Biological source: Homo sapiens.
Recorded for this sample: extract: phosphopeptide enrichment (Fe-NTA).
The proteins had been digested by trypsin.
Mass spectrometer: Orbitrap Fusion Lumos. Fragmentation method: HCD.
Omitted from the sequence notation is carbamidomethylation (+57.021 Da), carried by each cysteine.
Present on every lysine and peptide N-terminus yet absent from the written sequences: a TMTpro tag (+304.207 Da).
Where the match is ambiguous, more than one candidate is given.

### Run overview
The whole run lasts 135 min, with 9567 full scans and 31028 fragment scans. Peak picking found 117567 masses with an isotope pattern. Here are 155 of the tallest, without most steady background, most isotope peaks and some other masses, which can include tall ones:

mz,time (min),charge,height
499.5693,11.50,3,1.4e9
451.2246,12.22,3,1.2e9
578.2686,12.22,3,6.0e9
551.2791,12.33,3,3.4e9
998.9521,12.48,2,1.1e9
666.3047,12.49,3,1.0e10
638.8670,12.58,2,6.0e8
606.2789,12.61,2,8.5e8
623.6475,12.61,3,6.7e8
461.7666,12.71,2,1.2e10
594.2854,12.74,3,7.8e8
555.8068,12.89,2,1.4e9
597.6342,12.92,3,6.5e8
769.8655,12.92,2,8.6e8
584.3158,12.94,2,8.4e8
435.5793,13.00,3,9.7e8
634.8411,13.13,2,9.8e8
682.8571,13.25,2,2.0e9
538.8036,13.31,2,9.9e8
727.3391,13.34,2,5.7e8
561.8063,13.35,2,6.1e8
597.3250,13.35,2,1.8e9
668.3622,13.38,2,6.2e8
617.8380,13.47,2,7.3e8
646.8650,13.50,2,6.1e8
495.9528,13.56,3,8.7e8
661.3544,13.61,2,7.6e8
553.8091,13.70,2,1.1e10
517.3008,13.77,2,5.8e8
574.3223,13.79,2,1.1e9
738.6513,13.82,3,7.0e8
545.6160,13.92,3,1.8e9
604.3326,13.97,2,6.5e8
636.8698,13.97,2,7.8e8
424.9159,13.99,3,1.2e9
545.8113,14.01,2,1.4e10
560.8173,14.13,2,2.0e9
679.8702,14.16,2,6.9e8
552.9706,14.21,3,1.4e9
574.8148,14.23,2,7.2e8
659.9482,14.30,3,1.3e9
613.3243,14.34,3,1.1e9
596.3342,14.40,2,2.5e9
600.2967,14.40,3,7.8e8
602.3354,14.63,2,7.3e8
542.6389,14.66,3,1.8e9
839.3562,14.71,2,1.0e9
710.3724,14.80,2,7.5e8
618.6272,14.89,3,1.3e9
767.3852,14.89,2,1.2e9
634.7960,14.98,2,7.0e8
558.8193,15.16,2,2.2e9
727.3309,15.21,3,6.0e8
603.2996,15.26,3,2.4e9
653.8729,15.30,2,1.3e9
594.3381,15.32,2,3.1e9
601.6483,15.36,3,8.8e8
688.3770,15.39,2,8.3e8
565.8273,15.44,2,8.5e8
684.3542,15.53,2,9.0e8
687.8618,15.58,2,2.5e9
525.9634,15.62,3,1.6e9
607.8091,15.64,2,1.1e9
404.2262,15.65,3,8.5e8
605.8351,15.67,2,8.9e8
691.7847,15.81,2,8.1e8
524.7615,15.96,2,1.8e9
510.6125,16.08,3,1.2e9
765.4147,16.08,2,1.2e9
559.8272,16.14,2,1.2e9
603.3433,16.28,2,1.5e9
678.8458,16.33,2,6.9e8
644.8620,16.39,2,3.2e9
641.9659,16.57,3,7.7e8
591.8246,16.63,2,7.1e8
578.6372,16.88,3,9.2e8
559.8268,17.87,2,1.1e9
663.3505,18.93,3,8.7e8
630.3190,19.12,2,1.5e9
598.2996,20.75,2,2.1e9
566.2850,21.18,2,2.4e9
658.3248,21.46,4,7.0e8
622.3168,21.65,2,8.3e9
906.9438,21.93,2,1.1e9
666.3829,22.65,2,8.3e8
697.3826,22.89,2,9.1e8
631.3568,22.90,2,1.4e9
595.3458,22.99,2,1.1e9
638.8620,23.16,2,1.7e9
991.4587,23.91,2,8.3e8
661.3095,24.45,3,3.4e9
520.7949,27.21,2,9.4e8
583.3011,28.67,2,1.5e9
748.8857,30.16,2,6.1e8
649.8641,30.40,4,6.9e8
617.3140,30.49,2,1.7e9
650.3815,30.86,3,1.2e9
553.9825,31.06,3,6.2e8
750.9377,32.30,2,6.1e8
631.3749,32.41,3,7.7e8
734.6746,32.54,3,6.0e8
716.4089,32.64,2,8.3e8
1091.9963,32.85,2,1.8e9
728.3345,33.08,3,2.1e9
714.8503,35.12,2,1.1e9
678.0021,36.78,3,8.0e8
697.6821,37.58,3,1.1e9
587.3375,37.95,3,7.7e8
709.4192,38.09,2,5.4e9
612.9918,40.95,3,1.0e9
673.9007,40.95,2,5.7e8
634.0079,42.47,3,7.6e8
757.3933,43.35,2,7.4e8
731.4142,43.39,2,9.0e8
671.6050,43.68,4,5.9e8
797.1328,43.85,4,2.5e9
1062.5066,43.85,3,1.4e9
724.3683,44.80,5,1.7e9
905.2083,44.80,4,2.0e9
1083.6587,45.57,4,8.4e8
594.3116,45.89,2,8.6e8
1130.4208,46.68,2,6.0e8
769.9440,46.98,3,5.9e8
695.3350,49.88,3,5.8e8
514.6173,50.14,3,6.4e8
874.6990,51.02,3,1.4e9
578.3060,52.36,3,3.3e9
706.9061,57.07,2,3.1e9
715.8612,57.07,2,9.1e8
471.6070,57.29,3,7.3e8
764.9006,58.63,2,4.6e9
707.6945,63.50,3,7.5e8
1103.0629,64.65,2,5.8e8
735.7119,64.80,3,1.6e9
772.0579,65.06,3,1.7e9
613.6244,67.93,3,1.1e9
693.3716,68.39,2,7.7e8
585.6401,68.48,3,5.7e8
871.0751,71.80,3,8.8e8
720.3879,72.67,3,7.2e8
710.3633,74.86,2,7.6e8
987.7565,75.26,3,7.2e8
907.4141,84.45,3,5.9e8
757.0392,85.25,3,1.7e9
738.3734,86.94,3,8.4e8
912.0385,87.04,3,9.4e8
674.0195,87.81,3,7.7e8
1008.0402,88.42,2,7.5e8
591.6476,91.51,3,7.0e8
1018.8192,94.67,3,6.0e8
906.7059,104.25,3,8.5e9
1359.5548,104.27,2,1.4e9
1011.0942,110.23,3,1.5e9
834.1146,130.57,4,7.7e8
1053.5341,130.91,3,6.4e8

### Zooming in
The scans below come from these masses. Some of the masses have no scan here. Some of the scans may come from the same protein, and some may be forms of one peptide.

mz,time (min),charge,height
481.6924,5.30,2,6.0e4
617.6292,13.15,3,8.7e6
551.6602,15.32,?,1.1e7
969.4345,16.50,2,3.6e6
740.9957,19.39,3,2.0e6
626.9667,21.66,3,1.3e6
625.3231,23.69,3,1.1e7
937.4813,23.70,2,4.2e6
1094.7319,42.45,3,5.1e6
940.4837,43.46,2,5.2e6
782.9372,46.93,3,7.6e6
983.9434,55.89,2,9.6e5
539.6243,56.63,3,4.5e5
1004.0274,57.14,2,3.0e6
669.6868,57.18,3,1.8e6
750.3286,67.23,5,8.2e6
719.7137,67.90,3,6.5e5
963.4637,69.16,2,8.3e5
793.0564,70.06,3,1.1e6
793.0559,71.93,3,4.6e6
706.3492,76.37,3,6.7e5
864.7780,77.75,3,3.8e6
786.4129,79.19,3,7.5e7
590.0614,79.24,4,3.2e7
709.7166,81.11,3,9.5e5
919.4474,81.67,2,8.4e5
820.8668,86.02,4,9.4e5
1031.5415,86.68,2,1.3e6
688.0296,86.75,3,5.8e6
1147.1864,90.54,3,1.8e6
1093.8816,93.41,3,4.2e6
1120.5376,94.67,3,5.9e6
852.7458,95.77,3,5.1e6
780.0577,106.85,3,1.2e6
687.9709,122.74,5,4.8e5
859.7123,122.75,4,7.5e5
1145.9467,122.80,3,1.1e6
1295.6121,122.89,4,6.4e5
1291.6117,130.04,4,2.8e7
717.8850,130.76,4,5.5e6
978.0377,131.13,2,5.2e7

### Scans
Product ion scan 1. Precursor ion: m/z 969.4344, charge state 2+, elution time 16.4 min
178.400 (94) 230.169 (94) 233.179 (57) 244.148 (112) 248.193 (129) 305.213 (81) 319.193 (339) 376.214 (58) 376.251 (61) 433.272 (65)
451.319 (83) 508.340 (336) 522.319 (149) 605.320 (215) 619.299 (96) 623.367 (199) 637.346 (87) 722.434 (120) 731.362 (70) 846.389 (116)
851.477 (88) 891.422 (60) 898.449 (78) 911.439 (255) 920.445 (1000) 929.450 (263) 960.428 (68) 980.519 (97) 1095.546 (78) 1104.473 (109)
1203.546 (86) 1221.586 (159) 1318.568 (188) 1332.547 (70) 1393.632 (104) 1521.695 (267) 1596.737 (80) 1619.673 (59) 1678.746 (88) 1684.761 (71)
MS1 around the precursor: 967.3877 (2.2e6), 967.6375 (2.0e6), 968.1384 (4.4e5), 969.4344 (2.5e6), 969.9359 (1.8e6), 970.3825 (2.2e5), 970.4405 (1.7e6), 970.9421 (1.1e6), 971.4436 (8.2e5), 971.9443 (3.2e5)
Fragment annotation: none made
Putative peptide: unassigned

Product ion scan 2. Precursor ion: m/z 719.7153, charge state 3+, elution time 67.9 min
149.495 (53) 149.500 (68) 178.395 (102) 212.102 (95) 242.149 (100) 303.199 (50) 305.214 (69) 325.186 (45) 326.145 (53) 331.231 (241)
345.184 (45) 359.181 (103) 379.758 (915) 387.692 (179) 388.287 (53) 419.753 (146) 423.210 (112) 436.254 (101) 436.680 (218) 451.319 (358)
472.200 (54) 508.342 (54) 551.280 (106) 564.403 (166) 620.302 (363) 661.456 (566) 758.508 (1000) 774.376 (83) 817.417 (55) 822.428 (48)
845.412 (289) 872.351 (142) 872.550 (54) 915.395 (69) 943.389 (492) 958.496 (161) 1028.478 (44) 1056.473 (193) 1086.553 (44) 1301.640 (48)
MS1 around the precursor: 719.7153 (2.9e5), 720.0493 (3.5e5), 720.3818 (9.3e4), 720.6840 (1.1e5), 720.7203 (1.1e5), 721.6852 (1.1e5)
Fragment annotation:
y1	451.319
y2	564.403
y3	661.456
y3++	331.231
y4	758.508
y4++	379.758
y5	872.550
b1	436.254
b2	551.280
b5	872.351
b6	943.389
b7	1056.473
b3-H3PO4	620.302
b5-H3PO4	774.376
b6-H3PO4	845.412
b7-H3PO4	958.496
b8-H3PO4	1086.553
b10-H3PO4	1301.640
a6	915.395
a7	1028.478
int(NP)	212.102
int(LQ)	242.149
cleaved tag	305.214
Putative peptide: MDS(+79.97)PGALQTNPPLK
Match probability: 0.99

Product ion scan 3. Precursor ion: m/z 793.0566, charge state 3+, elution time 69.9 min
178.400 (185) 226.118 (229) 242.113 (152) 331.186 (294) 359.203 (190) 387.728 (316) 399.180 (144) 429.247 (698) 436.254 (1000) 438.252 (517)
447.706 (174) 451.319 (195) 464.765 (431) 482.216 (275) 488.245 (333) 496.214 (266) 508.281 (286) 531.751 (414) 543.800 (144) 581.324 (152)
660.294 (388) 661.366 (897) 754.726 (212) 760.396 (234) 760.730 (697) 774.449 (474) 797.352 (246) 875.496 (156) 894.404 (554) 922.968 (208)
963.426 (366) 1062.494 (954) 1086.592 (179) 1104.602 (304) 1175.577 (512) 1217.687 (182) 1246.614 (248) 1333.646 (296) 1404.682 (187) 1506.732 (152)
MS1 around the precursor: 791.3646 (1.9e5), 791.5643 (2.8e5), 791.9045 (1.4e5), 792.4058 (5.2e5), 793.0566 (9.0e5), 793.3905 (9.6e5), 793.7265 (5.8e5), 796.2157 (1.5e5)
Fragment annotation:
y3	359.203
y4	488.245
y6	660.294
y7	797.352
y7++	399.180
y8	894.404
y8++	447.706
b1	436.254
b3	661.366
b4	774.449
b5	875.496
b8	1104.602
b9	1217.687
y9-H3PO4	963.426
y9-H3PO4++	482.216
y10-H3PO4	1062.494
y10-H3PO4++	531.751
y11-H3PO4	1175.577
y12-H3PO4	1246.614
y13-H3PO4	1333.646
y14-H3PO4	1404.682
b8-H2O	1086.592
precursor-H3PO4+++	760.396
int(PQ)	226.118
Putative peptide: MPQLTASAIVS(+79.97)PHGDESPR
Match probability: 0.99

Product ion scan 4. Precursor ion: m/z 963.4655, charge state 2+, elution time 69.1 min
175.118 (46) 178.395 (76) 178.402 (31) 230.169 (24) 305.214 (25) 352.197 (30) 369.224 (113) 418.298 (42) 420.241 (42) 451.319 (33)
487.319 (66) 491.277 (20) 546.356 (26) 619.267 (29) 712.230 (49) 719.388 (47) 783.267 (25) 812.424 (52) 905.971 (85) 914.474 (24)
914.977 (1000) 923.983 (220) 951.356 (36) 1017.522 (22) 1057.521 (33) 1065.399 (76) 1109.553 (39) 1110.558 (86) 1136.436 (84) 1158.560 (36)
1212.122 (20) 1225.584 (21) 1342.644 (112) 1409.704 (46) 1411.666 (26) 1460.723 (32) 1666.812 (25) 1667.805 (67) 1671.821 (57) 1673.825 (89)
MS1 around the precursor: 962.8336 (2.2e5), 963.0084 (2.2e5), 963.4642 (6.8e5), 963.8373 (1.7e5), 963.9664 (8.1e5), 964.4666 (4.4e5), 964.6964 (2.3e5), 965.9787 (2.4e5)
Fragment annotation:
y1	175.118
y3	369.224
y7	812.424
b1	420.241
b2	491.277
b4	719.388
y3-NH3	352.197
y10-H3PO4	1109.553
precursor-H3PO4++	914.474
cleaved tag	305.214
Putative peptide: DALDLS(+79.97)DINSEPPR
Match probability: 0.90

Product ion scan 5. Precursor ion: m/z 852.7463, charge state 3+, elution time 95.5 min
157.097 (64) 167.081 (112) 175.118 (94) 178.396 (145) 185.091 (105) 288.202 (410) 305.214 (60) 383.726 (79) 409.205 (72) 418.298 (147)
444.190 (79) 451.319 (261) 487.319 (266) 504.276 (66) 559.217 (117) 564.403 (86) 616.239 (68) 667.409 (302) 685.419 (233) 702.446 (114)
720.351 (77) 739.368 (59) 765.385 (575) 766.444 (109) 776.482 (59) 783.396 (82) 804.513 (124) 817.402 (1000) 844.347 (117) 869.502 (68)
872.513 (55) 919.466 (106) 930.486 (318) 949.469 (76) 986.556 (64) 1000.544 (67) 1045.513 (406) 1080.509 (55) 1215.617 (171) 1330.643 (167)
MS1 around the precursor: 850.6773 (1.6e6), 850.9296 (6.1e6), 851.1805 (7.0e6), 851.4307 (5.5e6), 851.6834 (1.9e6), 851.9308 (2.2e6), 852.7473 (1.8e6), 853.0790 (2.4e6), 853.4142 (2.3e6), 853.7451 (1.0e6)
Fragment annotation:
y1	175.118
y2	288.202
y4	504.276
y6	720.351
y7	817.402
y7++	409.205
y8	930.486
y9	1045.513
y11	1215.617
y12	1330.643
b1	418.298
b4	783.396
b2-H3PO4	487.319
b4-H3PO4	685.419
b4-H2O	765.385
b6-H3PO4	869.502
b6-H2O	949.469
b7-H3PO4	1000.544
b7-H2O	1080.509
int(PS-CO)	157.097
int(PS-H2O)	167.081
int(PS)	185.091
int(PSMQ)	444.190
int(PSMQD)	559.217
int(PSMQDG)	616.239
cleaved tag	305.214
Putative peptide: LS(+79.97)PTPSMQDGLDLPSETDLR
Match probability: 0.98

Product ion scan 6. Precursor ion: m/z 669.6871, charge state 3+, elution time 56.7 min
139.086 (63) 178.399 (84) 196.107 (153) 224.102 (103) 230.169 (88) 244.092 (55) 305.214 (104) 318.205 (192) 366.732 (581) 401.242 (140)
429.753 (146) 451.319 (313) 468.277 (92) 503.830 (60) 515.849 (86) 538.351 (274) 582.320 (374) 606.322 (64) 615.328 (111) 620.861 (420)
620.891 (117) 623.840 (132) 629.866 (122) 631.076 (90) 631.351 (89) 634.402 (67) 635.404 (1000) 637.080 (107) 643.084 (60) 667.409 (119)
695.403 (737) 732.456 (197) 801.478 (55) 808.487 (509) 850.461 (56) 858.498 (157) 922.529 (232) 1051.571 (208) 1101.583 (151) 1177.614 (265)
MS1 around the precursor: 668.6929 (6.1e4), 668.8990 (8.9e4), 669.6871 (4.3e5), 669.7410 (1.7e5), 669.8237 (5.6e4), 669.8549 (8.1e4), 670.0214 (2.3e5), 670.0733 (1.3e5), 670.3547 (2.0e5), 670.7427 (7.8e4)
Fragment annotation:
y1	451.319
y2	538.351
y3	635.404
y3++	318.205
y4	732.456
y4++	366.732
b1	468.277
b2	582.320
b3	695.403
b4	808.487
b5	922.529
b6	1051.571
y5-H3PO4	801.478
y5-H3PO4++	401.242
y6-H3PO4	858.498
y6-H3PO4++	429.753
y8-H3PO4	1101.583
b8-H3PO4	1177.614
a3	667.409
int(NE)	244.092
cleaved tag	305.214
Putative peptide: YNLINEGS(+79.97)PPSK
Match probability: 0.99

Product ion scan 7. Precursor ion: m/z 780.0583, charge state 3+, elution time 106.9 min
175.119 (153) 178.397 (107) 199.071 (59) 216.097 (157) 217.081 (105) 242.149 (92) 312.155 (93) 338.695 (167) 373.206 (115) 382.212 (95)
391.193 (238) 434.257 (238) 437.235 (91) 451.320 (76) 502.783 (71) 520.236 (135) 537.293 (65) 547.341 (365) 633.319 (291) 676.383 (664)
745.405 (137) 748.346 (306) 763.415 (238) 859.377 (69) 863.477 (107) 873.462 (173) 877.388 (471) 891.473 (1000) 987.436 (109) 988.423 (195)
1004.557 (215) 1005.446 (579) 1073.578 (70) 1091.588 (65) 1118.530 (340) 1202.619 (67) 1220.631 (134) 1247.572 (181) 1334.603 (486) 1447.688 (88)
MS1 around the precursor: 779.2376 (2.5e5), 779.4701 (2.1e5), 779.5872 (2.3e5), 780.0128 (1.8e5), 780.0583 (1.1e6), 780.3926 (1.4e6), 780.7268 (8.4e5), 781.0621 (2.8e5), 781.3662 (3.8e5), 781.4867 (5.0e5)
Fragment annotation:
y1	175.119
y3	391.193
y4	520.236
y5	633.319
y6	748.346
y7	877.388
y8	1005.446
y9	1118.530
y10	1247.572
y11	1334.603
y12	1447.688
b1	434.257
b2	547.341
b3	676.383
b4	763.415
b5	891.473
b6	1004.557
b7	1091.588
b8	1220.631
y7-H2O	859.377
y8-H2O	987.436
y8-NH3	988.423
b4-H2O	745.405
b5-H2O	873.462
b7-H2O	1073.578
b8-H2O	1202.619
a5	863.477
int(ES-H2O)	199.071
int(SQ)	216.097
int(ES)	217.081
int(QI)	242.149
Putative peptide: ELESQISELQEDLESER
Match probability: 0.99

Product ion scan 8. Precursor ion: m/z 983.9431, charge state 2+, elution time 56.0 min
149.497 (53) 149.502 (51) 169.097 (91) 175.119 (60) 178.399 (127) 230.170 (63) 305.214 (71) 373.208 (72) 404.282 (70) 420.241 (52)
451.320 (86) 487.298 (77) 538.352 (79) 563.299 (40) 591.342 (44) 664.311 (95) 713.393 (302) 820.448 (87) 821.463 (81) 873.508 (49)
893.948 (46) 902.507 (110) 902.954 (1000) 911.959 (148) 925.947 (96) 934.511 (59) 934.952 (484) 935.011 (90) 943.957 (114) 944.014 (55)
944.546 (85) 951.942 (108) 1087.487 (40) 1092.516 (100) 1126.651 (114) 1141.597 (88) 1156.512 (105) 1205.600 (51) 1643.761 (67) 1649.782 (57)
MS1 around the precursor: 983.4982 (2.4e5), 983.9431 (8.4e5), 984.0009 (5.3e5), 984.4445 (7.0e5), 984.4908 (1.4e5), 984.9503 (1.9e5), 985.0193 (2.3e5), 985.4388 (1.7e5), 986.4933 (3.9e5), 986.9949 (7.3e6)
Fragment annotation:
y1	175.119
y4	487.298
y6	713.393
b1	420.241
b3	664.311
b6	1087.487
y10-H3PO4	1205.600
b7-H3PO4	1156.512
precursor-H3PO4++	934.952
precursor-CH4SO++	951.942
cleaved tag	305.214
Putative peptide: DEDM(+15.99)LYS(+79.97)PELAQR
Match probability: 0.99

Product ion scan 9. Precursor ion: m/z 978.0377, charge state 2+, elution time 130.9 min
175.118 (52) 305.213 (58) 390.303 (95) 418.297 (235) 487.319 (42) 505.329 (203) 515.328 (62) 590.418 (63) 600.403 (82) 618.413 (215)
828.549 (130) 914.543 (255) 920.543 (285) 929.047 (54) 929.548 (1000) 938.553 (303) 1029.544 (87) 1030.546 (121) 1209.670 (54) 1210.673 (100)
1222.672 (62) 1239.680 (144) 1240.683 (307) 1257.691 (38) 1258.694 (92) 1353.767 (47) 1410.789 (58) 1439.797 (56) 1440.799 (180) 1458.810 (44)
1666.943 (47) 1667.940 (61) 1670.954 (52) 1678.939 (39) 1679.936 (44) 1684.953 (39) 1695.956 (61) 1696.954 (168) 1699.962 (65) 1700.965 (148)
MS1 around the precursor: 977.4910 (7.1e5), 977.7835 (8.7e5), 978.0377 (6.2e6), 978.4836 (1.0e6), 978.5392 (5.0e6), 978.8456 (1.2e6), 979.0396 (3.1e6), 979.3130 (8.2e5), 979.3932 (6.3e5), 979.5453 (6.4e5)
Fragment annotation:
y1	175.118
y4	515.328
b1	418.297
b2	505.329
b3	618.413
b5	828.549
y9-H3PO4	1029.544
y11-H3PO4	1239.680
y13-H3PO4	1439.797
b2-H2O	487.319
b3-H2O	600.403
a1	390.303
a3	590.418
precursor-H3PO4++	929.047
cleaved tag	305.213
Putative peptide: ISLPLPNFSS(+79.97)LNLR
Match probability: 0.50
Lower-ranked matches: ISLPLPNFS(+79.97)SLNLR (confidence 0.35)

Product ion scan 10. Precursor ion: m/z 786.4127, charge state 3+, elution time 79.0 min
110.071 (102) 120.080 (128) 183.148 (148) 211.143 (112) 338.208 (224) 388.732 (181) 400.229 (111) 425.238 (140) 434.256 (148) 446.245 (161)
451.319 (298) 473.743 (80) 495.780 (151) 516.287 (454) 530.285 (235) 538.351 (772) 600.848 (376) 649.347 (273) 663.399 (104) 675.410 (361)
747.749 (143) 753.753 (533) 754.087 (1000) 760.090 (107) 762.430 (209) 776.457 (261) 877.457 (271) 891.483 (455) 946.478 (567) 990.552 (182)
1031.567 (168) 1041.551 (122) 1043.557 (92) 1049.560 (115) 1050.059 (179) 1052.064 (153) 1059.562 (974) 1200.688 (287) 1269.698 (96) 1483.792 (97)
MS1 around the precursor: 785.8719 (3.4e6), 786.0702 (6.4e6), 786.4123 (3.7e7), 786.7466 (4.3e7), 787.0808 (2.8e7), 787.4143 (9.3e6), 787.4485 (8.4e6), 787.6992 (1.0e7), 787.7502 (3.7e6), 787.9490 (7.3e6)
Fragment annotation:
y1	451.319
y2	538.351
y3	675.410
y3++	338.208
y4	776.457
y4++	388.732
y5	891.483
y5++	446.245
y6	990.552
y6++	495.780
y8	1200.688
y8++	600.848
b1	434.256
b3	649.347
b4	762.430
b5	877.457
b6-H3PO4	946.478
b7-H3PO4	1059.562
b9-H3PO4	1269.698
b11-H3PO4	1483.792
precursor-H3PO4+++	753.753
int(LP-CO)	183.148
int(LP)	211.143
int(PLVD)	425.238
imm(H)	110.071
precursor-H3PO4+++ isotope	754.087
Putative peptide: ETNLDS(+79.97)LPLVDTHSK
Match probability: 0.99

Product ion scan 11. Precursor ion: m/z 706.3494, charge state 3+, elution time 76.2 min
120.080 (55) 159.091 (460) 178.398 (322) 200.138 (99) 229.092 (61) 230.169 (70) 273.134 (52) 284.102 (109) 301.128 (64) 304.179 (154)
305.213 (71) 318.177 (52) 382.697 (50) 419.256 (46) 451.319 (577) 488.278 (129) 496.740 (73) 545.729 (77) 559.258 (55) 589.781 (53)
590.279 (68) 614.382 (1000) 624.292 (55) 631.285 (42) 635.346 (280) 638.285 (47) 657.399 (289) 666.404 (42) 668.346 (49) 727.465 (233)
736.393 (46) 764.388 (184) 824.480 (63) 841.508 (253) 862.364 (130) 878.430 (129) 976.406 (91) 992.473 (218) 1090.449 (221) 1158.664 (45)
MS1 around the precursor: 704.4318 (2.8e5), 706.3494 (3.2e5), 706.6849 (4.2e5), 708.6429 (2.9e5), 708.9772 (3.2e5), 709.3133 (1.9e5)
Fragment annotation:
y1	451.319
y2	614.382
y3	727.465
y4	841.508
b2	419.256
b5	862.364
b6	976.406
b7	1090.449
y4-NH3	824.480
b3-H3PO4	488.278
b4-H3PO4	635.346
b5-H3PO4	764.388
b6-H3PO4	878.430
b7-H3PO4	992.473
int(NN)	229.092
int(NW-CO)	273.134
int(NW)	301.128
imm(F)	120.080
imm(W)	159.091
cleaved tag	305.213
Putative peptide: GGS(+79.97)FENNWNIYK
Match probability: 0.99

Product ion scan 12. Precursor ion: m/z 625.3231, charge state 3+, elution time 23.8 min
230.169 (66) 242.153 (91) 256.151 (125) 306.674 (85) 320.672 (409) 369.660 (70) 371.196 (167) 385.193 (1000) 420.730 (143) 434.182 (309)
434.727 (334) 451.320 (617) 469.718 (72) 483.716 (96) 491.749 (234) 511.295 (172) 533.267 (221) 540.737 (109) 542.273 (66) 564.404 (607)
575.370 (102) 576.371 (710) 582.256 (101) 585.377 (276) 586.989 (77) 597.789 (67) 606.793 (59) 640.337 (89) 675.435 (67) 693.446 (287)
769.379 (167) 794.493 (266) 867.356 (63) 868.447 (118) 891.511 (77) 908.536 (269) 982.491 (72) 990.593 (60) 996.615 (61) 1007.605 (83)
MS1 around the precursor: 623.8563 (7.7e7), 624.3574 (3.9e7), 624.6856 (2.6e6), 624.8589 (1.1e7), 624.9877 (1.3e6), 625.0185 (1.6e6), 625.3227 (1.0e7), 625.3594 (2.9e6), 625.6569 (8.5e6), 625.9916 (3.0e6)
Fragment annotation:
y1	451.320
y2	564.404
y3	693.446
y4	794.493
y5	908.536
y6	1007.605
b3++	369.660
b4	867.356
b4++	434.182
b5++	483.716
b6++	540.737
y3-H2O	675.435
y5-NH3	891.511
b2-H3PO4	511.295
b2-H3PO4++	256.151
b3-H3PO4	640.337
b3-H3PO4++	320.672
b4-H3PO4	769.379
b4-H3PO4++	385.193
b5-H3PO4	868.447
b5-H3PO4++	434.727
b6-H3PO4	982.491
b6-H3PO4++	491.749
b7-H3PO4++	542.273
b7-H2O++	582.256
b8-H3PO4++	606.793
Putative peptide: S(+79.97)HEEVNTELK
Match probability: 0.99

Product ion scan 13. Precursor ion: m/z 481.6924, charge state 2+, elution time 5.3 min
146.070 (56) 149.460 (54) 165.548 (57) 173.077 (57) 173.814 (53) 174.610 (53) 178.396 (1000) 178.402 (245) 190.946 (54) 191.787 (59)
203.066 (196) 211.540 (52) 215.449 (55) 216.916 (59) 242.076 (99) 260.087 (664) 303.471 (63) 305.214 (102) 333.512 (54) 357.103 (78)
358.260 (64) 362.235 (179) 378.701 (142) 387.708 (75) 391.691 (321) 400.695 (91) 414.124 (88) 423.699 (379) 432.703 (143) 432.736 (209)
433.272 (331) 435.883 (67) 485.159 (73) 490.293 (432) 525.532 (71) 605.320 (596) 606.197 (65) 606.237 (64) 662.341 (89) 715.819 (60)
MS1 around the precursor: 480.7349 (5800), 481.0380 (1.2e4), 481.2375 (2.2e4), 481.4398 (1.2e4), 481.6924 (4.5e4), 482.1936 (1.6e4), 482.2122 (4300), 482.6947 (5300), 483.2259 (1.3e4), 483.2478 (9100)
Fragment annotation:
b1	362.235
b2	433.272
b3	490.293
b4	605.320
b5	662.341
y2-H3PO4	203.066
y3-H3PO4	260.087
precursor-H3PO4++	432.703
cleaved tag	305.214
Putative peptide: GAGDGS(+79.97)D
Match probability: 0.98

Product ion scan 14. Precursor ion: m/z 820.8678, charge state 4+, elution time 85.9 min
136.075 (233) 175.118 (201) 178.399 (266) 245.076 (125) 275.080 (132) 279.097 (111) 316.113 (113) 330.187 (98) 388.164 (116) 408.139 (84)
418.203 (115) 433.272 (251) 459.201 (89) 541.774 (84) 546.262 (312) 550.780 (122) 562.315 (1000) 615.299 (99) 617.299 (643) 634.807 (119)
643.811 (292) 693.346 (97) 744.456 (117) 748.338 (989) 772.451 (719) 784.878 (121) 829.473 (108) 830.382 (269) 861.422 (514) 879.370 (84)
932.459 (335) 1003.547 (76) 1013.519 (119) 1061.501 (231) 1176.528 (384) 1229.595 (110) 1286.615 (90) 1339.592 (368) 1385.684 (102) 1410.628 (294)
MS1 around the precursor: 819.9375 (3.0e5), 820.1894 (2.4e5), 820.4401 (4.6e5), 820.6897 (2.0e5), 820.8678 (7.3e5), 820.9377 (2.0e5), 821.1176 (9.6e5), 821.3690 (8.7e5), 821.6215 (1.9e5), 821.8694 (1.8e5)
Fragment annotation:
y1	175.118
y3	418.203
y4	546.262
y5	617.299
y6	748.338
y7	861.422
y8	932.459
y9	1061.501
y10	1176.528
y11	1339.592
y12	1410.628
b1	433.272
b2	562.315
b4	772.451
b5	829.473
b7-H3PO4	1013.519
b9-H3PO4	1229.595
b10-H3PO4	1286.615
b11-H3PO4	1385.684
a4	744.456
int(DE)	245.076
int(NC)	275.080
int(YD)	279.097
int(DEA)	316.113
int(NCL)	388.164
int(YDE)	408.139
int(NCLA)	459.201
imm(Y)	136.075
Putative peptide: QEPLGS(+79.97)DSEGVNCLAYDEAIMAQQDR
Match probability: 0.75
Lower-ranked matches: QEPLGSDS(+79.97)EGVNCLAYDEAIMAQQDR (confidence 0.25)

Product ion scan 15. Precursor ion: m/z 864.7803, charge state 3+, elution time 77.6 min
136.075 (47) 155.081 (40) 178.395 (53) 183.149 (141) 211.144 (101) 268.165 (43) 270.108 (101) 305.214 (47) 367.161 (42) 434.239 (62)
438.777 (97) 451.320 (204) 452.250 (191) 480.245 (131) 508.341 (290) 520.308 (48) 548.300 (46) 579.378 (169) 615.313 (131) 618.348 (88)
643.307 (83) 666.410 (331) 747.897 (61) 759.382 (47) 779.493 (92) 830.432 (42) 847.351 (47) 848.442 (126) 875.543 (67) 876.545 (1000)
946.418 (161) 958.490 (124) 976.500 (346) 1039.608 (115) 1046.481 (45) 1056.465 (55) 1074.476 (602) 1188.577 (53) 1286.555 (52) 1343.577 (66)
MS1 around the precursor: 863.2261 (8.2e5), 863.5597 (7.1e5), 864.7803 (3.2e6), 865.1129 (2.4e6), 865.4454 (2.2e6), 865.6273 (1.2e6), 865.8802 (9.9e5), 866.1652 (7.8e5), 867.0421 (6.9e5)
Fragment annotation:
y1	451.320
y2	508.341
y3	579.378
y4	666.410
y5	779.493
y6	876.545
y6++	438.777
y7	1039.608
y7++	520.308
b6	847.351
b7	946.418
b8	1074.476
b10	1286.555
b11	1343.577
b3-H3PO4	548.300
b7-H3PO4	848.442
b8-H3PO4	976.500
b8-H2O	1056.465
b10-H3PO4	1188.577
a8	1046.481
int(GP)	155.081
int(PL-CO)	183.149
int(PL)	211.144
int(GPL)	268.165
int(PDG)	270.108
int(PDGP)	367.161
int(PDGPL)	480.245
int(PDGPLY)	643.307
imm(Y)	136.075
cleaved tag	305.214
Putative peptide: S(+79.97)SSGSGVQPDGPLYPLSAGK
Match probability: 0.30
Lower-ranked matches: SSS(+79.97)GSGVQPDGPLYPLSAGK (confidence 0.25); SS(+79.97)SGSGVQPDGPLYPLSAGK (confidence 0.25); SSSGS(+79.97)GVQPDGPLYPLSAGK (confidence 0.20)

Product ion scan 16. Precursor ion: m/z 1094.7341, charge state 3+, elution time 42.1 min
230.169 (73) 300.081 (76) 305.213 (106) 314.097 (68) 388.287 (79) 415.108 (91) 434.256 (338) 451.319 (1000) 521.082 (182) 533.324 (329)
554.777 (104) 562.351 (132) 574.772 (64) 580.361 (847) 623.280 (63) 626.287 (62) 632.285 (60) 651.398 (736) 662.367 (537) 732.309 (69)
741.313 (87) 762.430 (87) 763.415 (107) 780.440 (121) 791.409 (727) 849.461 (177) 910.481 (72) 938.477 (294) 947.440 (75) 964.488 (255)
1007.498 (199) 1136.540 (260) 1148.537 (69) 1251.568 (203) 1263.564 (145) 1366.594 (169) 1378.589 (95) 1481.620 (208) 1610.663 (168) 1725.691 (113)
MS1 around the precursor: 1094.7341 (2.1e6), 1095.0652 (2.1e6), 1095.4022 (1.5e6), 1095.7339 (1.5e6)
Fragment annotation:
y1	451.319
y2	580.361
y3	651.398
y4	780.440
y5	947.440
b1	434.256
b2	533.324
b3	662.367
b4	791.409
b5	938.477
y2-H2O	562.351
y4-H2O	762.430
y4-NH3	763.415
y5-H3PO4	849.461
y6-H3PO4	964.488
b6-H3PO4	1007.498
b7-H3PO4	1136.540
b8-H3PO4	1251.568
b9-H3PO4	1366.594
b10-H3PO4	1481.620
b11-H3PO4	1610.663
b12-H3PO4	1725.691
a5	910.481
cleaved tag	305.213
Putative peptide: EVEEFS(+79.97)EDDDEDDS(+79.97)DDS(+79.97)EAEK
Match probability: 0.98

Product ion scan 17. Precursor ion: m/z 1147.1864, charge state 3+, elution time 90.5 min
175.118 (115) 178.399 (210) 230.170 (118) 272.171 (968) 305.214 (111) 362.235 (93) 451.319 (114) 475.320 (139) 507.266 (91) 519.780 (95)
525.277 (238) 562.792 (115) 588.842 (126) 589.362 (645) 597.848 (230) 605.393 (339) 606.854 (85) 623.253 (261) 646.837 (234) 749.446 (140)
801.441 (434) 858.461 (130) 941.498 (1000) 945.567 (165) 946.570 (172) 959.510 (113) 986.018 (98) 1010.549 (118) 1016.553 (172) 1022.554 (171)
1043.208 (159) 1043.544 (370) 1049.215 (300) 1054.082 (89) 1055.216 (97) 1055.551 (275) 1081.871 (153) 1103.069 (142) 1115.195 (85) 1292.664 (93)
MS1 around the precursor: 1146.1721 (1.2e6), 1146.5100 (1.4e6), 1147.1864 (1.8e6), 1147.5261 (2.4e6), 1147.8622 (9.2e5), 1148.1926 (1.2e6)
Fragment annotation:
y1	175.118
y2	272.171
y5	623.253
y6	1055.551
b1	362.235
b2	475.320
b3	589.362
b5	801.441
b6	858.461
y5-H3PO4	525.277
y7-H3PO4++	562.792
y9-H3PO4	1292.664
y9-H3PO4++	646.837
b7-H3PO4	941.498
cleaved tag	305.214
Putative peptide: GLNPDGT(+79.97)PALSTLGGFS(+79.97)PAS(+79.97)KPSS(+79.97)PR
Match probability: 0.35
Lower-ranked matches: GLNPDGTPALS(+79.97)TLGGFS(+79.97)PAS(+79.97)KPSS(+79.97)PR (confidence 0.25); GLNPDGTPALST(+79.97)LGGFS(+79.97)PAS(+79.97)KPSS(+79.97)PR (confidence 0.10); GLNPDGT(+79.97)PALS(+79.97)TLGGFSPAS(+79.97)KPSS(+79.97)PR (confidence 0.05)

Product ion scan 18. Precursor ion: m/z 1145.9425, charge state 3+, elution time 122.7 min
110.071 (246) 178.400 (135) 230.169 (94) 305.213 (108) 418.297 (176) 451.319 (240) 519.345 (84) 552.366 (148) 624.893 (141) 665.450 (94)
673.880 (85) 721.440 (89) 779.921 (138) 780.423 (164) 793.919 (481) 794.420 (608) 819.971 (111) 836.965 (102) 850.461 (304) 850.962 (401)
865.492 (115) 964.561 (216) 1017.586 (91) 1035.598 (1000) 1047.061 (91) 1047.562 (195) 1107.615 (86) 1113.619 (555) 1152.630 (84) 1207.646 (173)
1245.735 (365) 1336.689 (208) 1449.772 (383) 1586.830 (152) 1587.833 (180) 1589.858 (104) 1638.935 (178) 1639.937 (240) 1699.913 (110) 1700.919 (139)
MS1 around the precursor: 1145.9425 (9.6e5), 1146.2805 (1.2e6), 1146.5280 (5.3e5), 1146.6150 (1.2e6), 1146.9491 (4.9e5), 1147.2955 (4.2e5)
Fragment annotation:
y1	451.319
y2	552.366
y3	665.450
y7	1035.598
y9	1245.735
b1	418.297
b2	519.345
b4	721.440
b6	865.492
b7	964.561
b9	1207.646
b10	1336.689
b11	1449.772
b12	1586.830
b12++	793.919
b13	1699.913
b13++	850.461
y7-H2O	1017.586
y13-H3PO4	1638.935
y13-H3PO4++	819.971
b17-H3PO4++	1047.061
imm(H)	110.071
cleaved tag	305.213
b12++ isotope	794.420
b13++ isotope	850.962
b17-H3PO4++ isotope	1047.562
b12 isotope	1587.833
y13-H3PO4 isotope	1639.937
b13 isotope	1700.919
Putative peptide: LTTTSGVQDELHLPLNS(+79.97)PLPGSELTK
Match probability: 0.99

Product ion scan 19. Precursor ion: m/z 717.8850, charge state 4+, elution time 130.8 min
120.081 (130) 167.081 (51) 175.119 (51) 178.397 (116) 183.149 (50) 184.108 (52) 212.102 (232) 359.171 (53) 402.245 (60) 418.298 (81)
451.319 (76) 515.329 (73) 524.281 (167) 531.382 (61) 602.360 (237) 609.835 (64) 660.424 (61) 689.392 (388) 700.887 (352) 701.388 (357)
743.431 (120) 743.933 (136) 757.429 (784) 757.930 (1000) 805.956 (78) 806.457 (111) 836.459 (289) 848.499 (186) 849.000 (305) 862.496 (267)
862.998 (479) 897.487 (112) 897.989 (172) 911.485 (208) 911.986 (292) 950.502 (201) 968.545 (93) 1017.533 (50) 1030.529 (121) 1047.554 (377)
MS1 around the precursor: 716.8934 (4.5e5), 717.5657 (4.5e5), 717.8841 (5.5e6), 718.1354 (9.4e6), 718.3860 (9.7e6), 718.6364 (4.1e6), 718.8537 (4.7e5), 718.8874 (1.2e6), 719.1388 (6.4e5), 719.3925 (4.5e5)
Fragment annotation:
y1	175.119
y3	402.245
y4	515.329
y5	602.360
y6	689.392
y7	836.459
y8	950.502
y9	1047.554
y9++	524.281
b1	418.298
b2	531.382
b3	660.424
b8++	609.835
b13++	911.485
y9-NH3	1030.529
b10-H3PO4++	700.887
b11-H3PO4++	757.429
b12-H3PO4++	805.956
b13-H3PO4++	862.496
int(PN-CO)	184.108
int(PN)	212.102
int(PNF)	359.171
imm(F)	120.081
b10-H3PO4++ isotope	701.388
b11-H3PO4++ isotope	757.930
b12-H3PO4++ isotope	806.457
b13-H3PO4++ isotope	862.998
b13++ isotope	911.986
Putative peptide: LLEGEESRIS(+79.97)LPLPNFSSLNLR
Match probability: 0.90
Lower-ranked matches: LLEGEES(+79.97)RISLPLPNFSSLNLR (confidence 0.10)

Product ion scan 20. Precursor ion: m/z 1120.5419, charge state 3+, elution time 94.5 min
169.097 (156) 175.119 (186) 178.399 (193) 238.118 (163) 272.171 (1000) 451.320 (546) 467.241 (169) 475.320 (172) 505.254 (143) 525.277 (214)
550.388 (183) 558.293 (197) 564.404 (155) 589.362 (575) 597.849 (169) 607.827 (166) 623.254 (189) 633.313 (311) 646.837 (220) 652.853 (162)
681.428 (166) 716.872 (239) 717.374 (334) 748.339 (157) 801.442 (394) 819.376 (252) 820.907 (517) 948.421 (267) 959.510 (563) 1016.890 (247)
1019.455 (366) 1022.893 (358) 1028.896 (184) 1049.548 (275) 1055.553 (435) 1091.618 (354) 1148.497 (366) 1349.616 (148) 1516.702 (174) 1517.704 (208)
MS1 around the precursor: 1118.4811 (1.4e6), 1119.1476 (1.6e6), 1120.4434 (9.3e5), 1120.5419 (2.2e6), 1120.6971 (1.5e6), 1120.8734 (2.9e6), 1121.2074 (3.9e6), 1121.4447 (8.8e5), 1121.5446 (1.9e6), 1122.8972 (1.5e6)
Fragment annotation:
y1	175.119
y2	272.171
y5	623.254
y6	1055.553
b2	475.320
b3	589.362
b5	801.442
b7	959.510
y5-H3PO4	525.277
y9-H3PO4++	646.837
y13-H3PO4++	820.907
Putative peptide: GLNPDGTPALS(+79.97)TLGGFSPAS(+79.97)KPSS(+79.97)PR
Match probability: 0.35
Lower-ranked matches: GLNPDGTPALS(+79.97)TLGGFS(+79.97)PASKPSS(+79.97)PR (confidence 0.15); GLNPDGTPALSTLGGFS(+79.97)PAS(+79.97)KPSS(+79.97)PR (confidence 0.10); GLNPDGTPALST(+79.97)LGGFSPAS(+79.97)KPSS(+79.97)PR (confidence 0.10)

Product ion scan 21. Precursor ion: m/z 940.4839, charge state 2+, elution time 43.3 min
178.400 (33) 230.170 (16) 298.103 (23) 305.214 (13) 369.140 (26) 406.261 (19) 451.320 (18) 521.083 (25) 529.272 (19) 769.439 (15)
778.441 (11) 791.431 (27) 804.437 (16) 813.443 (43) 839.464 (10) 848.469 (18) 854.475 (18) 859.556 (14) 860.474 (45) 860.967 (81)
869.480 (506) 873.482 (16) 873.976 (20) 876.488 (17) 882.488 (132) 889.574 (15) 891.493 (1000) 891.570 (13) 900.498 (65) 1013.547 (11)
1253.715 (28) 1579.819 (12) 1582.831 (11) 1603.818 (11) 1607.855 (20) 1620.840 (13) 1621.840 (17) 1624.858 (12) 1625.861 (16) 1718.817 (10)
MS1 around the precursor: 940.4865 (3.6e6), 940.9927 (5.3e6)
Fragment annotation:
b1	406.261
b4	769.439
b9	1253.715
y5-H3PO4	529.272
y8-H3PO4	869.480
y10-H3PO4	1013.547
b13-H3PO4	1607.855
b13-H3PO4++	804.437
precursor-H3PO4++	891.493
cleaved tag	305.214
Putative peptide: TYSLGSALRPSTS(+79.97)R
Match probability: 0.40
Lower-ranked matches: TYSLGSALRPS(+79.97)TSR (confidence 0.35); TYSLGSALRPST(+79.97)SR (confidence 0.15)

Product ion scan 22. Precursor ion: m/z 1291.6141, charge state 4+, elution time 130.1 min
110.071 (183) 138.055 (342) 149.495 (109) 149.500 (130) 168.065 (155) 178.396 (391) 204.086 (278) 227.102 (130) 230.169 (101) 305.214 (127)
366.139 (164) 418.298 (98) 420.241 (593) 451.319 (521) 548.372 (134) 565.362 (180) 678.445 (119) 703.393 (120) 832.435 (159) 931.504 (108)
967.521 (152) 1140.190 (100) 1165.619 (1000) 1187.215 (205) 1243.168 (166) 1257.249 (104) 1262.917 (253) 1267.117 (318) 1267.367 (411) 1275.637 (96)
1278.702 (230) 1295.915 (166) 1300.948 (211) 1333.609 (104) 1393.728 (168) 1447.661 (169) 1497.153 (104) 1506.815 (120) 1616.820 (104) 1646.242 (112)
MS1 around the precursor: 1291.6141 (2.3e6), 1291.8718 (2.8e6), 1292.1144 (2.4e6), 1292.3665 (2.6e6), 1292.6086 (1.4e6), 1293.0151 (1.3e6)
Fragment annotation:
y1	451.319
y2	565.362
y3	678.445
y5	967.521
y7	1165.619
y8	1278.702
y9	1393.728
y10	1506.815
b1	420.241
b4	703.393
b5	832.435
b6	931.504
b9	1275.637
b12	1616.820
b22-H3PO4++	1447.661
int(PE)	227.102
imm(H)	110.071
cleaved tag	305.214
Putative peptide: DPSVEVTQDLIDES(+79.97)EEERFEEMPETSHLIDLPTCELNK isolated at M+1
Match probability: 0.65
Lower-ranked matches: DPSVEVTQDLIDESEEERFEEMPETS(+79.97)HLIDLPTCELNK isolated at M+1 (confidence 0.15); DPSVEVTQDLIDESEEERFEEMPET(+79.97)SHLIDLPTCELNK isolated at M+1 (confidence 0.05)

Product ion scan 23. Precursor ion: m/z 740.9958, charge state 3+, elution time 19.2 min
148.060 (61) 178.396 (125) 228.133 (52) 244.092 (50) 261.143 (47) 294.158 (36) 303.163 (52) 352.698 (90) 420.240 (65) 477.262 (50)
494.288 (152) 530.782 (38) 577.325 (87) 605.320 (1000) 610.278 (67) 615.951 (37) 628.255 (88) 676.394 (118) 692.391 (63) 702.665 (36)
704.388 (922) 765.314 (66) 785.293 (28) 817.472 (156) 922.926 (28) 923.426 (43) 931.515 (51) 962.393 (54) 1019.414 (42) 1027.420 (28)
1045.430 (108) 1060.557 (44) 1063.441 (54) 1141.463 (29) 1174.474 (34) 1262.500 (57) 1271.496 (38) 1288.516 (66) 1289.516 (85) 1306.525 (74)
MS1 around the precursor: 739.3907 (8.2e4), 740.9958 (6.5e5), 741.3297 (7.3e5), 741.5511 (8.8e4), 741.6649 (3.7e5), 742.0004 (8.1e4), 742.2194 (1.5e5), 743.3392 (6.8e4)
Fragment annotation:
y1	148.060
y2	261.143
y5	628.255
y6	765.314
b1	420.240
b2	477.262
b3	605.320
b4	704.388
b5	817.472
b6	931.515
b7	1060.557
y8-H3PO4	962.393
y9-H3PO4	1063.441
y11-H3PO4	1306.525
a3	577.325
a4	676.394
int(QV)	228.133
int(NE)	244.092
Putative peptide: DGQVINETS(+79.97)QHHDDLE
Match probability: 0.90
Lower-ranked matches: DGQVINET(+79.97)SQHHDDLE (confidence 0.05)

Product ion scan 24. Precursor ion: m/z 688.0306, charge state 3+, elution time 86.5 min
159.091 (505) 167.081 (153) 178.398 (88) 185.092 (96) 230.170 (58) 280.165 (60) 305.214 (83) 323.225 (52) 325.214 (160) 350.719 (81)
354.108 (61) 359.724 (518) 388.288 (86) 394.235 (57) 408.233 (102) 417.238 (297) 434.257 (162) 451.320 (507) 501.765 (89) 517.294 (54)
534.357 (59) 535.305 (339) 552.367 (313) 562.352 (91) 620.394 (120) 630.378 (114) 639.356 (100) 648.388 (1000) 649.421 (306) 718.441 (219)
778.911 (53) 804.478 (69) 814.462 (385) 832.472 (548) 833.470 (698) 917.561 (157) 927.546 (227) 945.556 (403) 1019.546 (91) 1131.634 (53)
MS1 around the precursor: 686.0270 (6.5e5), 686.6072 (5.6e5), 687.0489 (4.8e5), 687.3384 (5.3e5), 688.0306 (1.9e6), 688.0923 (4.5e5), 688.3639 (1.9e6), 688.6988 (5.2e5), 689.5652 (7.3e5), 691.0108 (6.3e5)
Fragment annotation:
y1	451.320
y2	552.367
y3	649.421
y3++	325.214
b1	434.257
b2	535.305
b3	648.388
b5	832.472
b6	945.556
b7	1131.634
y2-H2O	534.357
y4-H3PO4	718.441
y4-H3PO4++	359.724
y5-H3PO4	833.470
y5-H3PO4++	417.238
y6-H3PO4	1019.546
b2-H2O	517.294
b3-H2O	630.378
b5-H2O	814.462
b6-H2O	927.546
a3	620.394
a5	804.478
a6	917.561
int(PS-H2O)	167.081
int(PS)	185.092
imm(W)	159.091
cleaved tag	305.214
Putative peptide: ETLPSIWDS(+79.97)PTK
Match probability: 0.99

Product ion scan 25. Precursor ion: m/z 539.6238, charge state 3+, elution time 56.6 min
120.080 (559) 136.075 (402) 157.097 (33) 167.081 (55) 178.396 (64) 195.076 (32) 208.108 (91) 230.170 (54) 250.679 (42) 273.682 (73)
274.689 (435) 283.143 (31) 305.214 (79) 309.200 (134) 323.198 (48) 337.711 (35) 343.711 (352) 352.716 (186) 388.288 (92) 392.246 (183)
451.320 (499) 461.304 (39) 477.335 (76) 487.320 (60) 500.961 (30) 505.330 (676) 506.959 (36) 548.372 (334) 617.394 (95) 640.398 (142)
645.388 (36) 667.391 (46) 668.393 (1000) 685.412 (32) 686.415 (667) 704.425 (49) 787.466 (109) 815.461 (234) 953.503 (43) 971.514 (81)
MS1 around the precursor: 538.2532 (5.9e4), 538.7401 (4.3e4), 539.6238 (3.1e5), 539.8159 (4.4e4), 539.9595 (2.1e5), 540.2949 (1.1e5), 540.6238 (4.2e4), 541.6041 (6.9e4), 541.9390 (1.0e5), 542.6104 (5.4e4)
Fragment annotation:
y1	451.320
y2	548.372
y2++	274.689
b1	392.246
b2	505.330
b3	668.393
b4	815.461
y3-H3PO4	617.394
y3-H3PO4++	309.200
y4-H3PO4	704.425
y4-H3PO4++	352.716
b2-H2O	487.320
b6-H3PO4	971.514
a2	477.335
a3	640.398
a4	787.466
imm(F)	120.080
imm(Y)	136.075
cleaved tag	305.214
Putative peptide: SIYFSS(+79.97)PK
Match probability: 0.98

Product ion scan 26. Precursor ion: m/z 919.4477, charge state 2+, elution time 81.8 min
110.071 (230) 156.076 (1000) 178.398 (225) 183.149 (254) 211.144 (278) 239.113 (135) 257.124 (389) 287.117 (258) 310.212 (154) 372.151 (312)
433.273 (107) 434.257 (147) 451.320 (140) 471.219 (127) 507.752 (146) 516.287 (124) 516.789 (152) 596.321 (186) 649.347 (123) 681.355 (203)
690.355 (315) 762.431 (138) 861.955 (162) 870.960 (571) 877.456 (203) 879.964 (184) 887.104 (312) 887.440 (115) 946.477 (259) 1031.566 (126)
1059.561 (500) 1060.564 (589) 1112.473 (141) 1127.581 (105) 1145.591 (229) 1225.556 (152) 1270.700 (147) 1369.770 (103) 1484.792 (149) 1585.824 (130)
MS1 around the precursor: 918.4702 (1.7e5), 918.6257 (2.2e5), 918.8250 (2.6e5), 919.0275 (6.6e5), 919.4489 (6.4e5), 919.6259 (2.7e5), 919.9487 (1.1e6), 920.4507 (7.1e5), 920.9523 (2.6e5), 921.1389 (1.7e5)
Against scan 10, the neutral mass is about 519.34 Da lighter. Shared peaks include that scan's b1, b3, b4 and b5. Moved by the same mass: that scan's y3 to 156.076 (y1 here), y4 to 257.124 (y2 here), y5 to 372.151 (y3 here), y6 to 471.219 (y4 here), y8 to 681.355 (y6 here).
Fragment annotation:
y1	156.076
y2	257.124
y3	372.151
y4	471.219
y6	681.355
b1	434.257
b3	649.347
b4	762.431
b5	877.456
y2-H2O	239.113
b6-H3PO4	946.477
b7-H3PO4	1059.561
int(LP-CO)	183.149
int(LP)	211.144
int(PLV)	310.212
imm(H)	110.071
b7-H3PO4 isotope	1060.564
Putative peptide: ETNLDS(+79.97)LPLVDTH
Match probability: 0.99

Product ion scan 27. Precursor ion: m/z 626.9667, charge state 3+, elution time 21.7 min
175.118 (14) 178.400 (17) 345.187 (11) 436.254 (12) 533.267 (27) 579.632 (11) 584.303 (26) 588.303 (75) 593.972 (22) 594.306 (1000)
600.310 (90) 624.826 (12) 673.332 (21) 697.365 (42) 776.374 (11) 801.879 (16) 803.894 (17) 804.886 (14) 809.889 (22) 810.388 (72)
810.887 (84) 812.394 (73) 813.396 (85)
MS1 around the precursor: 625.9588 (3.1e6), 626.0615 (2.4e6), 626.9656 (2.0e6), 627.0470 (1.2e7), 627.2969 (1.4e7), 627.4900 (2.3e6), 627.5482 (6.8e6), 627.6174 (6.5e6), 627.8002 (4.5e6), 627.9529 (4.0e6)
Fragment annotation:
y1	175.118
y5	533.267
y6++	345.187
b1	436.254
b4	697.365
y14-H3PO4++	673.332
b10-H3PO4++	624.826
b14-H3PO4++	803.894
precursor-H3PO4+++	594.306
Putative peptide: MFGGPGTAS(+79.97)RPSSSR
Match probability: 0.65
Lower-ranked matches: MFGGPGT(+79.97)ASRPSSSR (confidence 0.25)

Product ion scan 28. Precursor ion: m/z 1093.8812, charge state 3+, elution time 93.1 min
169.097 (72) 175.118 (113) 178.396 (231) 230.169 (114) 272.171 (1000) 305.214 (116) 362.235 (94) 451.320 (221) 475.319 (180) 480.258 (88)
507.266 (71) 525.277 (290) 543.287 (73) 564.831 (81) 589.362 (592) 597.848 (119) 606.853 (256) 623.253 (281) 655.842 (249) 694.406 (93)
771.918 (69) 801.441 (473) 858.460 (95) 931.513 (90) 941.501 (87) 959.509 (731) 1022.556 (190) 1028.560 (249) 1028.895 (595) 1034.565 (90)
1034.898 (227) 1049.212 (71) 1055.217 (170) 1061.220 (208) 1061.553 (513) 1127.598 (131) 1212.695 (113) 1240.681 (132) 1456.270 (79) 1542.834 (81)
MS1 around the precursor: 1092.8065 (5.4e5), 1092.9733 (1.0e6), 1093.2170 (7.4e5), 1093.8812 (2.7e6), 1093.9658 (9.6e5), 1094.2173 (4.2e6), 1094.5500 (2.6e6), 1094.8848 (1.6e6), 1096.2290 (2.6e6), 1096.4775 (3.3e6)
Fragment annotation:
y1	175.118
y2	272.171
y5	623.253
y9++	655.842
b1	362.235
b2	475.319
b3	589.362
b5	801.441
b6	858.460
b7	959.509
b9	1127.598
b10	1240.681
y5-H3PO4	525.277
y9-H3PO4	1212.695
y9-H3PO4++	606.853
b7-H2O	941.501
a7	931.513
precursor-H3PO4+++	1061.220
int(PA)	169.097
cleaved tag	305.214
precursor-H3PO4+++ isotope	1061.553
Putative peptide: GLNPDGTPALSTLGGFS(+79.97)PASKPSS(+79.97)PR
Match probability: 0.70
Lower-ranked matches: GLNPDGTPALS(+79.97)TLGGFSPASKPSS(+79.97)PR (confidence 0.05); GLNPDGTPALSTLGGFS(+79.97)PASKPS(+79.97)SPR (confidence 0.05)

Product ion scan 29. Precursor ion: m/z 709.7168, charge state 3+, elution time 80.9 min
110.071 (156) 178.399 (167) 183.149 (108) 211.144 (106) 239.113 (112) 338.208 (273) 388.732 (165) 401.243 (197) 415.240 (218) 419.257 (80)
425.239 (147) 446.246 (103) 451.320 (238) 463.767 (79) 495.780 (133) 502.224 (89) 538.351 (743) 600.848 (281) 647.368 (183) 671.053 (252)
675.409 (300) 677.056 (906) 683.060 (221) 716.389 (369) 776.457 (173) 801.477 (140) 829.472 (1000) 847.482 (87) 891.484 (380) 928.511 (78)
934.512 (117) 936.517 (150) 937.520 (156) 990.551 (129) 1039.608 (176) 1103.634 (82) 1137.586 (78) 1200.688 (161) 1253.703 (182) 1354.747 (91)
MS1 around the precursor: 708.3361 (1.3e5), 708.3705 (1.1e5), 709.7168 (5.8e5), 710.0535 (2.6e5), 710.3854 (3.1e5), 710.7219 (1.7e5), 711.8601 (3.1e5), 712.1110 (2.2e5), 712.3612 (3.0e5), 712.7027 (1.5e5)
Against scan 10, this peptide measures about 230.09 Da lighter. The peaks in common include scan 10's y4, y4++, y5, y5++, y6, y6++, y8 and y8++. Shifted by that mass: that scan's b3 to 419.257 (b1 here), b5 to 647.368 (b3 here).
Fragment annotation:
y1	451.320
y2	538.351
y3	675.409
y3++	338.208
y4	776.457
y4++	388.732
y5	891.484
y5++	446.246
y6	990.551
y6++	495.780
y7	1103.634
y8	1200.688
y8++	600.848
b1	419.257
b3	647.368
b7	1137.586
b4-H3PO4	716.389
b5-H3PO4	829.472
b7-H3PO4	1039.608
b9-H3PO4	1253.703
b10-H3PO4	1354.747
precursor-H3PO4+++	677.056
int(LP-CO)	183.149
int(LP)	211.144
int(TH)	239.113
int(PLVD)	425.239
imm(H)	110.071
Putative peptide: NLDS(+79.97)LPLVDTHSK
Match probability: 0.99

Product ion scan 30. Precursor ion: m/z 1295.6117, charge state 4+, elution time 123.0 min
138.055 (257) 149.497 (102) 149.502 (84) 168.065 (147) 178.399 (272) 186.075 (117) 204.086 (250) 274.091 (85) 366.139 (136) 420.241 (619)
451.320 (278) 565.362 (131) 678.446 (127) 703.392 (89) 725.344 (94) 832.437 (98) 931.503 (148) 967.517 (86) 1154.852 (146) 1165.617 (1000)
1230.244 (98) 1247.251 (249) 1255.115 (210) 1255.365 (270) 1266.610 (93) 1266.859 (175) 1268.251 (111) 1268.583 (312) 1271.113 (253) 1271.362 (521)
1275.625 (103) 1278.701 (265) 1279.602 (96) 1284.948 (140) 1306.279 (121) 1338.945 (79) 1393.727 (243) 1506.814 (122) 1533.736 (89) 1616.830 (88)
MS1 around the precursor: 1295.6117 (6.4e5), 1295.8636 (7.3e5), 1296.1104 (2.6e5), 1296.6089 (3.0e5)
Fragment annotation:
y1	451.320
y2	565.362
y3	678.446
y5	967.517
y7	1165.617
y8	1278.701
y9	1393.727
y10	1506.814
b1	420.241
b4	703.392
b5	832.437
b6	931.503
b9	1275.625
b12	1616.830
Putative peptide: DPSVEVTQDLIDESEEERFEEM(+15.99)PETS(+79.97)HLIDLPTCELNK isolated at M+1
Match probability: 0.40
Lower-ranked matches: DPSVEVTQDLIDES(+79.97)EEERFEEM(+15.99)PETSHLIDLPTCELNK isolated at M+1 (confidence 0.35); DPSVEVTQDLIDESEEERFEEM(+15.99)PET(+79.97)SHLIDLPTCELNK isolated at M+1 (confidence 0.15)

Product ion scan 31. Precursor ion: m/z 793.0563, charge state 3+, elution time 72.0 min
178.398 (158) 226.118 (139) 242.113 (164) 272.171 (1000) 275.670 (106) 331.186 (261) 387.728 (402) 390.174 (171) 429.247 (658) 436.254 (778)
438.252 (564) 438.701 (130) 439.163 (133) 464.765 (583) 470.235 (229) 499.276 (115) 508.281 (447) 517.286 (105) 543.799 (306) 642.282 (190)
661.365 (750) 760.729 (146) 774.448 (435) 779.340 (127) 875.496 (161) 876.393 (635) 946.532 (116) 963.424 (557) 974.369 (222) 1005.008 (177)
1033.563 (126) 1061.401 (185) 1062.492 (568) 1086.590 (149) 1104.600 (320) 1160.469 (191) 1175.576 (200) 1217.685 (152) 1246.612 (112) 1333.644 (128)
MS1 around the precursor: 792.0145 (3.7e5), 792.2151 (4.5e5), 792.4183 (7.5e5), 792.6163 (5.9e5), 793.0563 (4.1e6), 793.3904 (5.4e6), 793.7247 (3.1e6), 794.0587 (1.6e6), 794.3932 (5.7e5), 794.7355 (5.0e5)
Same precursor as scan 3, but 2 min later. A modification may sit on another residue here, which would move the fragments between the two sites. Recurring here: scan 3's b1, b3, b4, b5, b8 and b9.
Fragment annotation:
y2	272.171
y8	974.369
y9	1061.401
y10	1160.469
b1	436.254
b3	661.365
b4	774.448
b5	875.496
b6	946.532
b7	1033.563
b8	1104.600
b9	1217.685
y4-H3PO4	470.235
y6-H3PO4	642.282
y7-H3PO4	779.340
y7-H3PO4++	390.174
y8-H3PO4	876.393
y8-H3PO4++	438.701
y9-H3PO4	963.424
y10-H3PO4	1062.492
y11-H3PO4	1175.576
y12-H3PO4	1246.612
y13-H3PO4	1333.644
b8-H2O	1086.590
int(PQ)	226.118
Putative peptide: MPQLTASAIVSPHGDES(+79.97)PR
Match probability: 0.99

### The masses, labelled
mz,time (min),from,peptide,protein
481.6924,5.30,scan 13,GAGDGS(+79.97)D,MYH9
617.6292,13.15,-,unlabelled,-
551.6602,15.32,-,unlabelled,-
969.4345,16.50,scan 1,unlabelled,-
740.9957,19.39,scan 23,DGQVINETS(+79.97)QHHDDLE (site uncertain),VIM
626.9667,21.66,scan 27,MFGGPGTAS(+79.97)RPSSSR (site uncertain),VIM
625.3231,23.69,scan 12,S(+79.97)HEEVNTELK,INTS6
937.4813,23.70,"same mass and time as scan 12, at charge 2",S(+79.97)HEEVNTELK,INTS6
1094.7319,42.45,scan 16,EVEEFS(+79.97)EDDDEDDS(+79.97)DDS(+79.97)EAEK,WBP11
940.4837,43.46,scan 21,TYSLGSALRPSTS(+79.97)R (site uncertain),VIM
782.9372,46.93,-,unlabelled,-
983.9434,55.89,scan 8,DEDM(+15.99)LYS(+79.97)PELAQR,WBP11
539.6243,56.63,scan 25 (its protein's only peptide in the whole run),SIYFSS(+79.97)PK,MPG (rests on one peptide)
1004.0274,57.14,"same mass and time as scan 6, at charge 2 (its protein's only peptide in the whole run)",YNLINEGS(+79.97)PPSK,SLFN13 (rests on one peptide)
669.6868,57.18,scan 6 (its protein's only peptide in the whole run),YNLINEGS(+79.97)PPSK,SLFN13 (rests on one peptide)
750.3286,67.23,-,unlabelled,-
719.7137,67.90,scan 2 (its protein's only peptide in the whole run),MDS(+79.97)PGALQTNPPLK,TRAF3 (rests on one peptide)
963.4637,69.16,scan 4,DALDLS(+79.97)DINSEPPR,PKMYT1
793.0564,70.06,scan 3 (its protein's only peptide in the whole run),MPQLTASAIVS(+79.97)PHGDESPR,TAF6L (rests on one peptide)
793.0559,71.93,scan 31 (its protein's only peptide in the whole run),MPQLTASAIVSPHGDES(+79.97)PR,TAF6L (rests on one peptide)
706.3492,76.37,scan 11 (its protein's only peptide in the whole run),GGS(+79.97)FENNWNIYK,PFKL (rests on one peptide)
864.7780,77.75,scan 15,S(+79.97)SSGSGVQPDGPLYPLSAGK (site uncertain),USP45
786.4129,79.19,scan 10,ETNLDS(+79.97)LPLVDTHSK,VIM
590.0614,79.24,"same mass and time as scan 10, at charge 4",ETNLDS(+79.97)LPLVDTHSK,VIM
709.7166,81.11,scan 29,NLDS(+79.97)LPLVDTHSK,VIM
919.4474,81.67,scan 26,ETNLDS(+79.97)LPLVDTH,VIM
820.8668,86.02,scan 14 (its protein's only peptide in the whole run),QEPLGS(+79.97)DSEGVNCLAYDEAIMAQQDR (site uncertain),OTUB1 (rests on one peptide)
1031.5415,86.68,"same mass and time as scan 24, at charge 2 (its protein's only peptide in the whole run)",ETLPSIWDS(+79.97)PTK,ALG5 (rests on one peptide)
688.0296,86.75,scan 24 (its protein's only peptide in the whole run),ETLPSIWDS(+79.97)PTK,ALG5 (rests on one peptide)
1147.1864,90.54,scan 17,GLNPDGT(+79.97)PALSTLGGFS(+79.97)PAS(+79.97)KPSS(+79.97)PR (only a guess),"CCNL1, if the peptide is right"
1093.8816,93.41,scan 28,GLNPDGTPALSTLGGFS(+79.97)PASKPSS(+79.97)PR (uncertain),"CCNL1, if the peptide is right"
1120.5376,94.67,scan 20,GLNPDGTPALS(+79.97)TLGGFSPAS(+79.97)KPSS(+79.97)PR (only a guess),"CCNL1, if the peptide is right"
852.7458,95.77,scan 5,LS(+79.97)PTPSMQDGLDLPSETDLR,CCNL1
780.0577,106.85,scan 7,ELESQISELQEDLESER,MYH9
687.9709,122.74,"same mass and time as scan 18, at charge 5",LTTTSGVQDELHLPLNS(+79.97)PLPGSELTK,INTS6
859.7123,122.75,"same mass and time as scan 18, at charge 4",LTTTSGVQDELHLPLNS(+79.97)PLPGSELTK,INTS6
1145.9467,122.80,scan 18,LTTTSGVQDELHLPLNS(+79.97)PLPGSELTK,INTS6
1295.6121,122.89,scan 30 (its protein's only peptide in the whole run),DPSVEVTQDLIDESEEERFEEM(+15.99)PETS(+79.97)HLIDLPTCELNK isolated at M+1 (site uncertain),PPP4R3B (rests on one peptide)
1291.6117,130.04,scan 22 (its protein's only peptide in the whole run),DPSVEVTQDLIDES(+79.97)EEERFEEMPETSHLIDLPTCELNK isolated at M+1 (site uncertain),PPP4R3B (rests on one peptide)
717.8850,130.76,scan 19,LLEGEESRIS(+79.97)LPLPNFSSLNLR (site uncertain),VIM
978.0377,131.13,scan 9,ISLPLPNFSS(+79.97)LNLR (site uncertain),VIM

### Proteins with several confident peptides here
- Scans 7 and 13: 2 peptides of Myosin-9 (MYH9, P35579). These scans cover residues 1108-1124 and 1938-1944 of its 1960 residues.
- Scans 8 and 16: 2 peptides of WW domain-binding protein 11 (WBP11, Q9Y2W2). These scans cover residues 231-243 and 348-368 of its 641 residues.
- Scans 9, 10, 19, 21, 23, 26, 27 and 29: 8 peptides of Vimentin (VIM, P08670). These scans cover residues 14-28, 37-50, 403-439 and 451-466 of its 466 residues.
- Scans 12 and 18: 2 peptides of Integrator complex subunit 6 (INTS6, Q9UL03). These scans cover residues 134-159 and 804-813 of its 887 residues.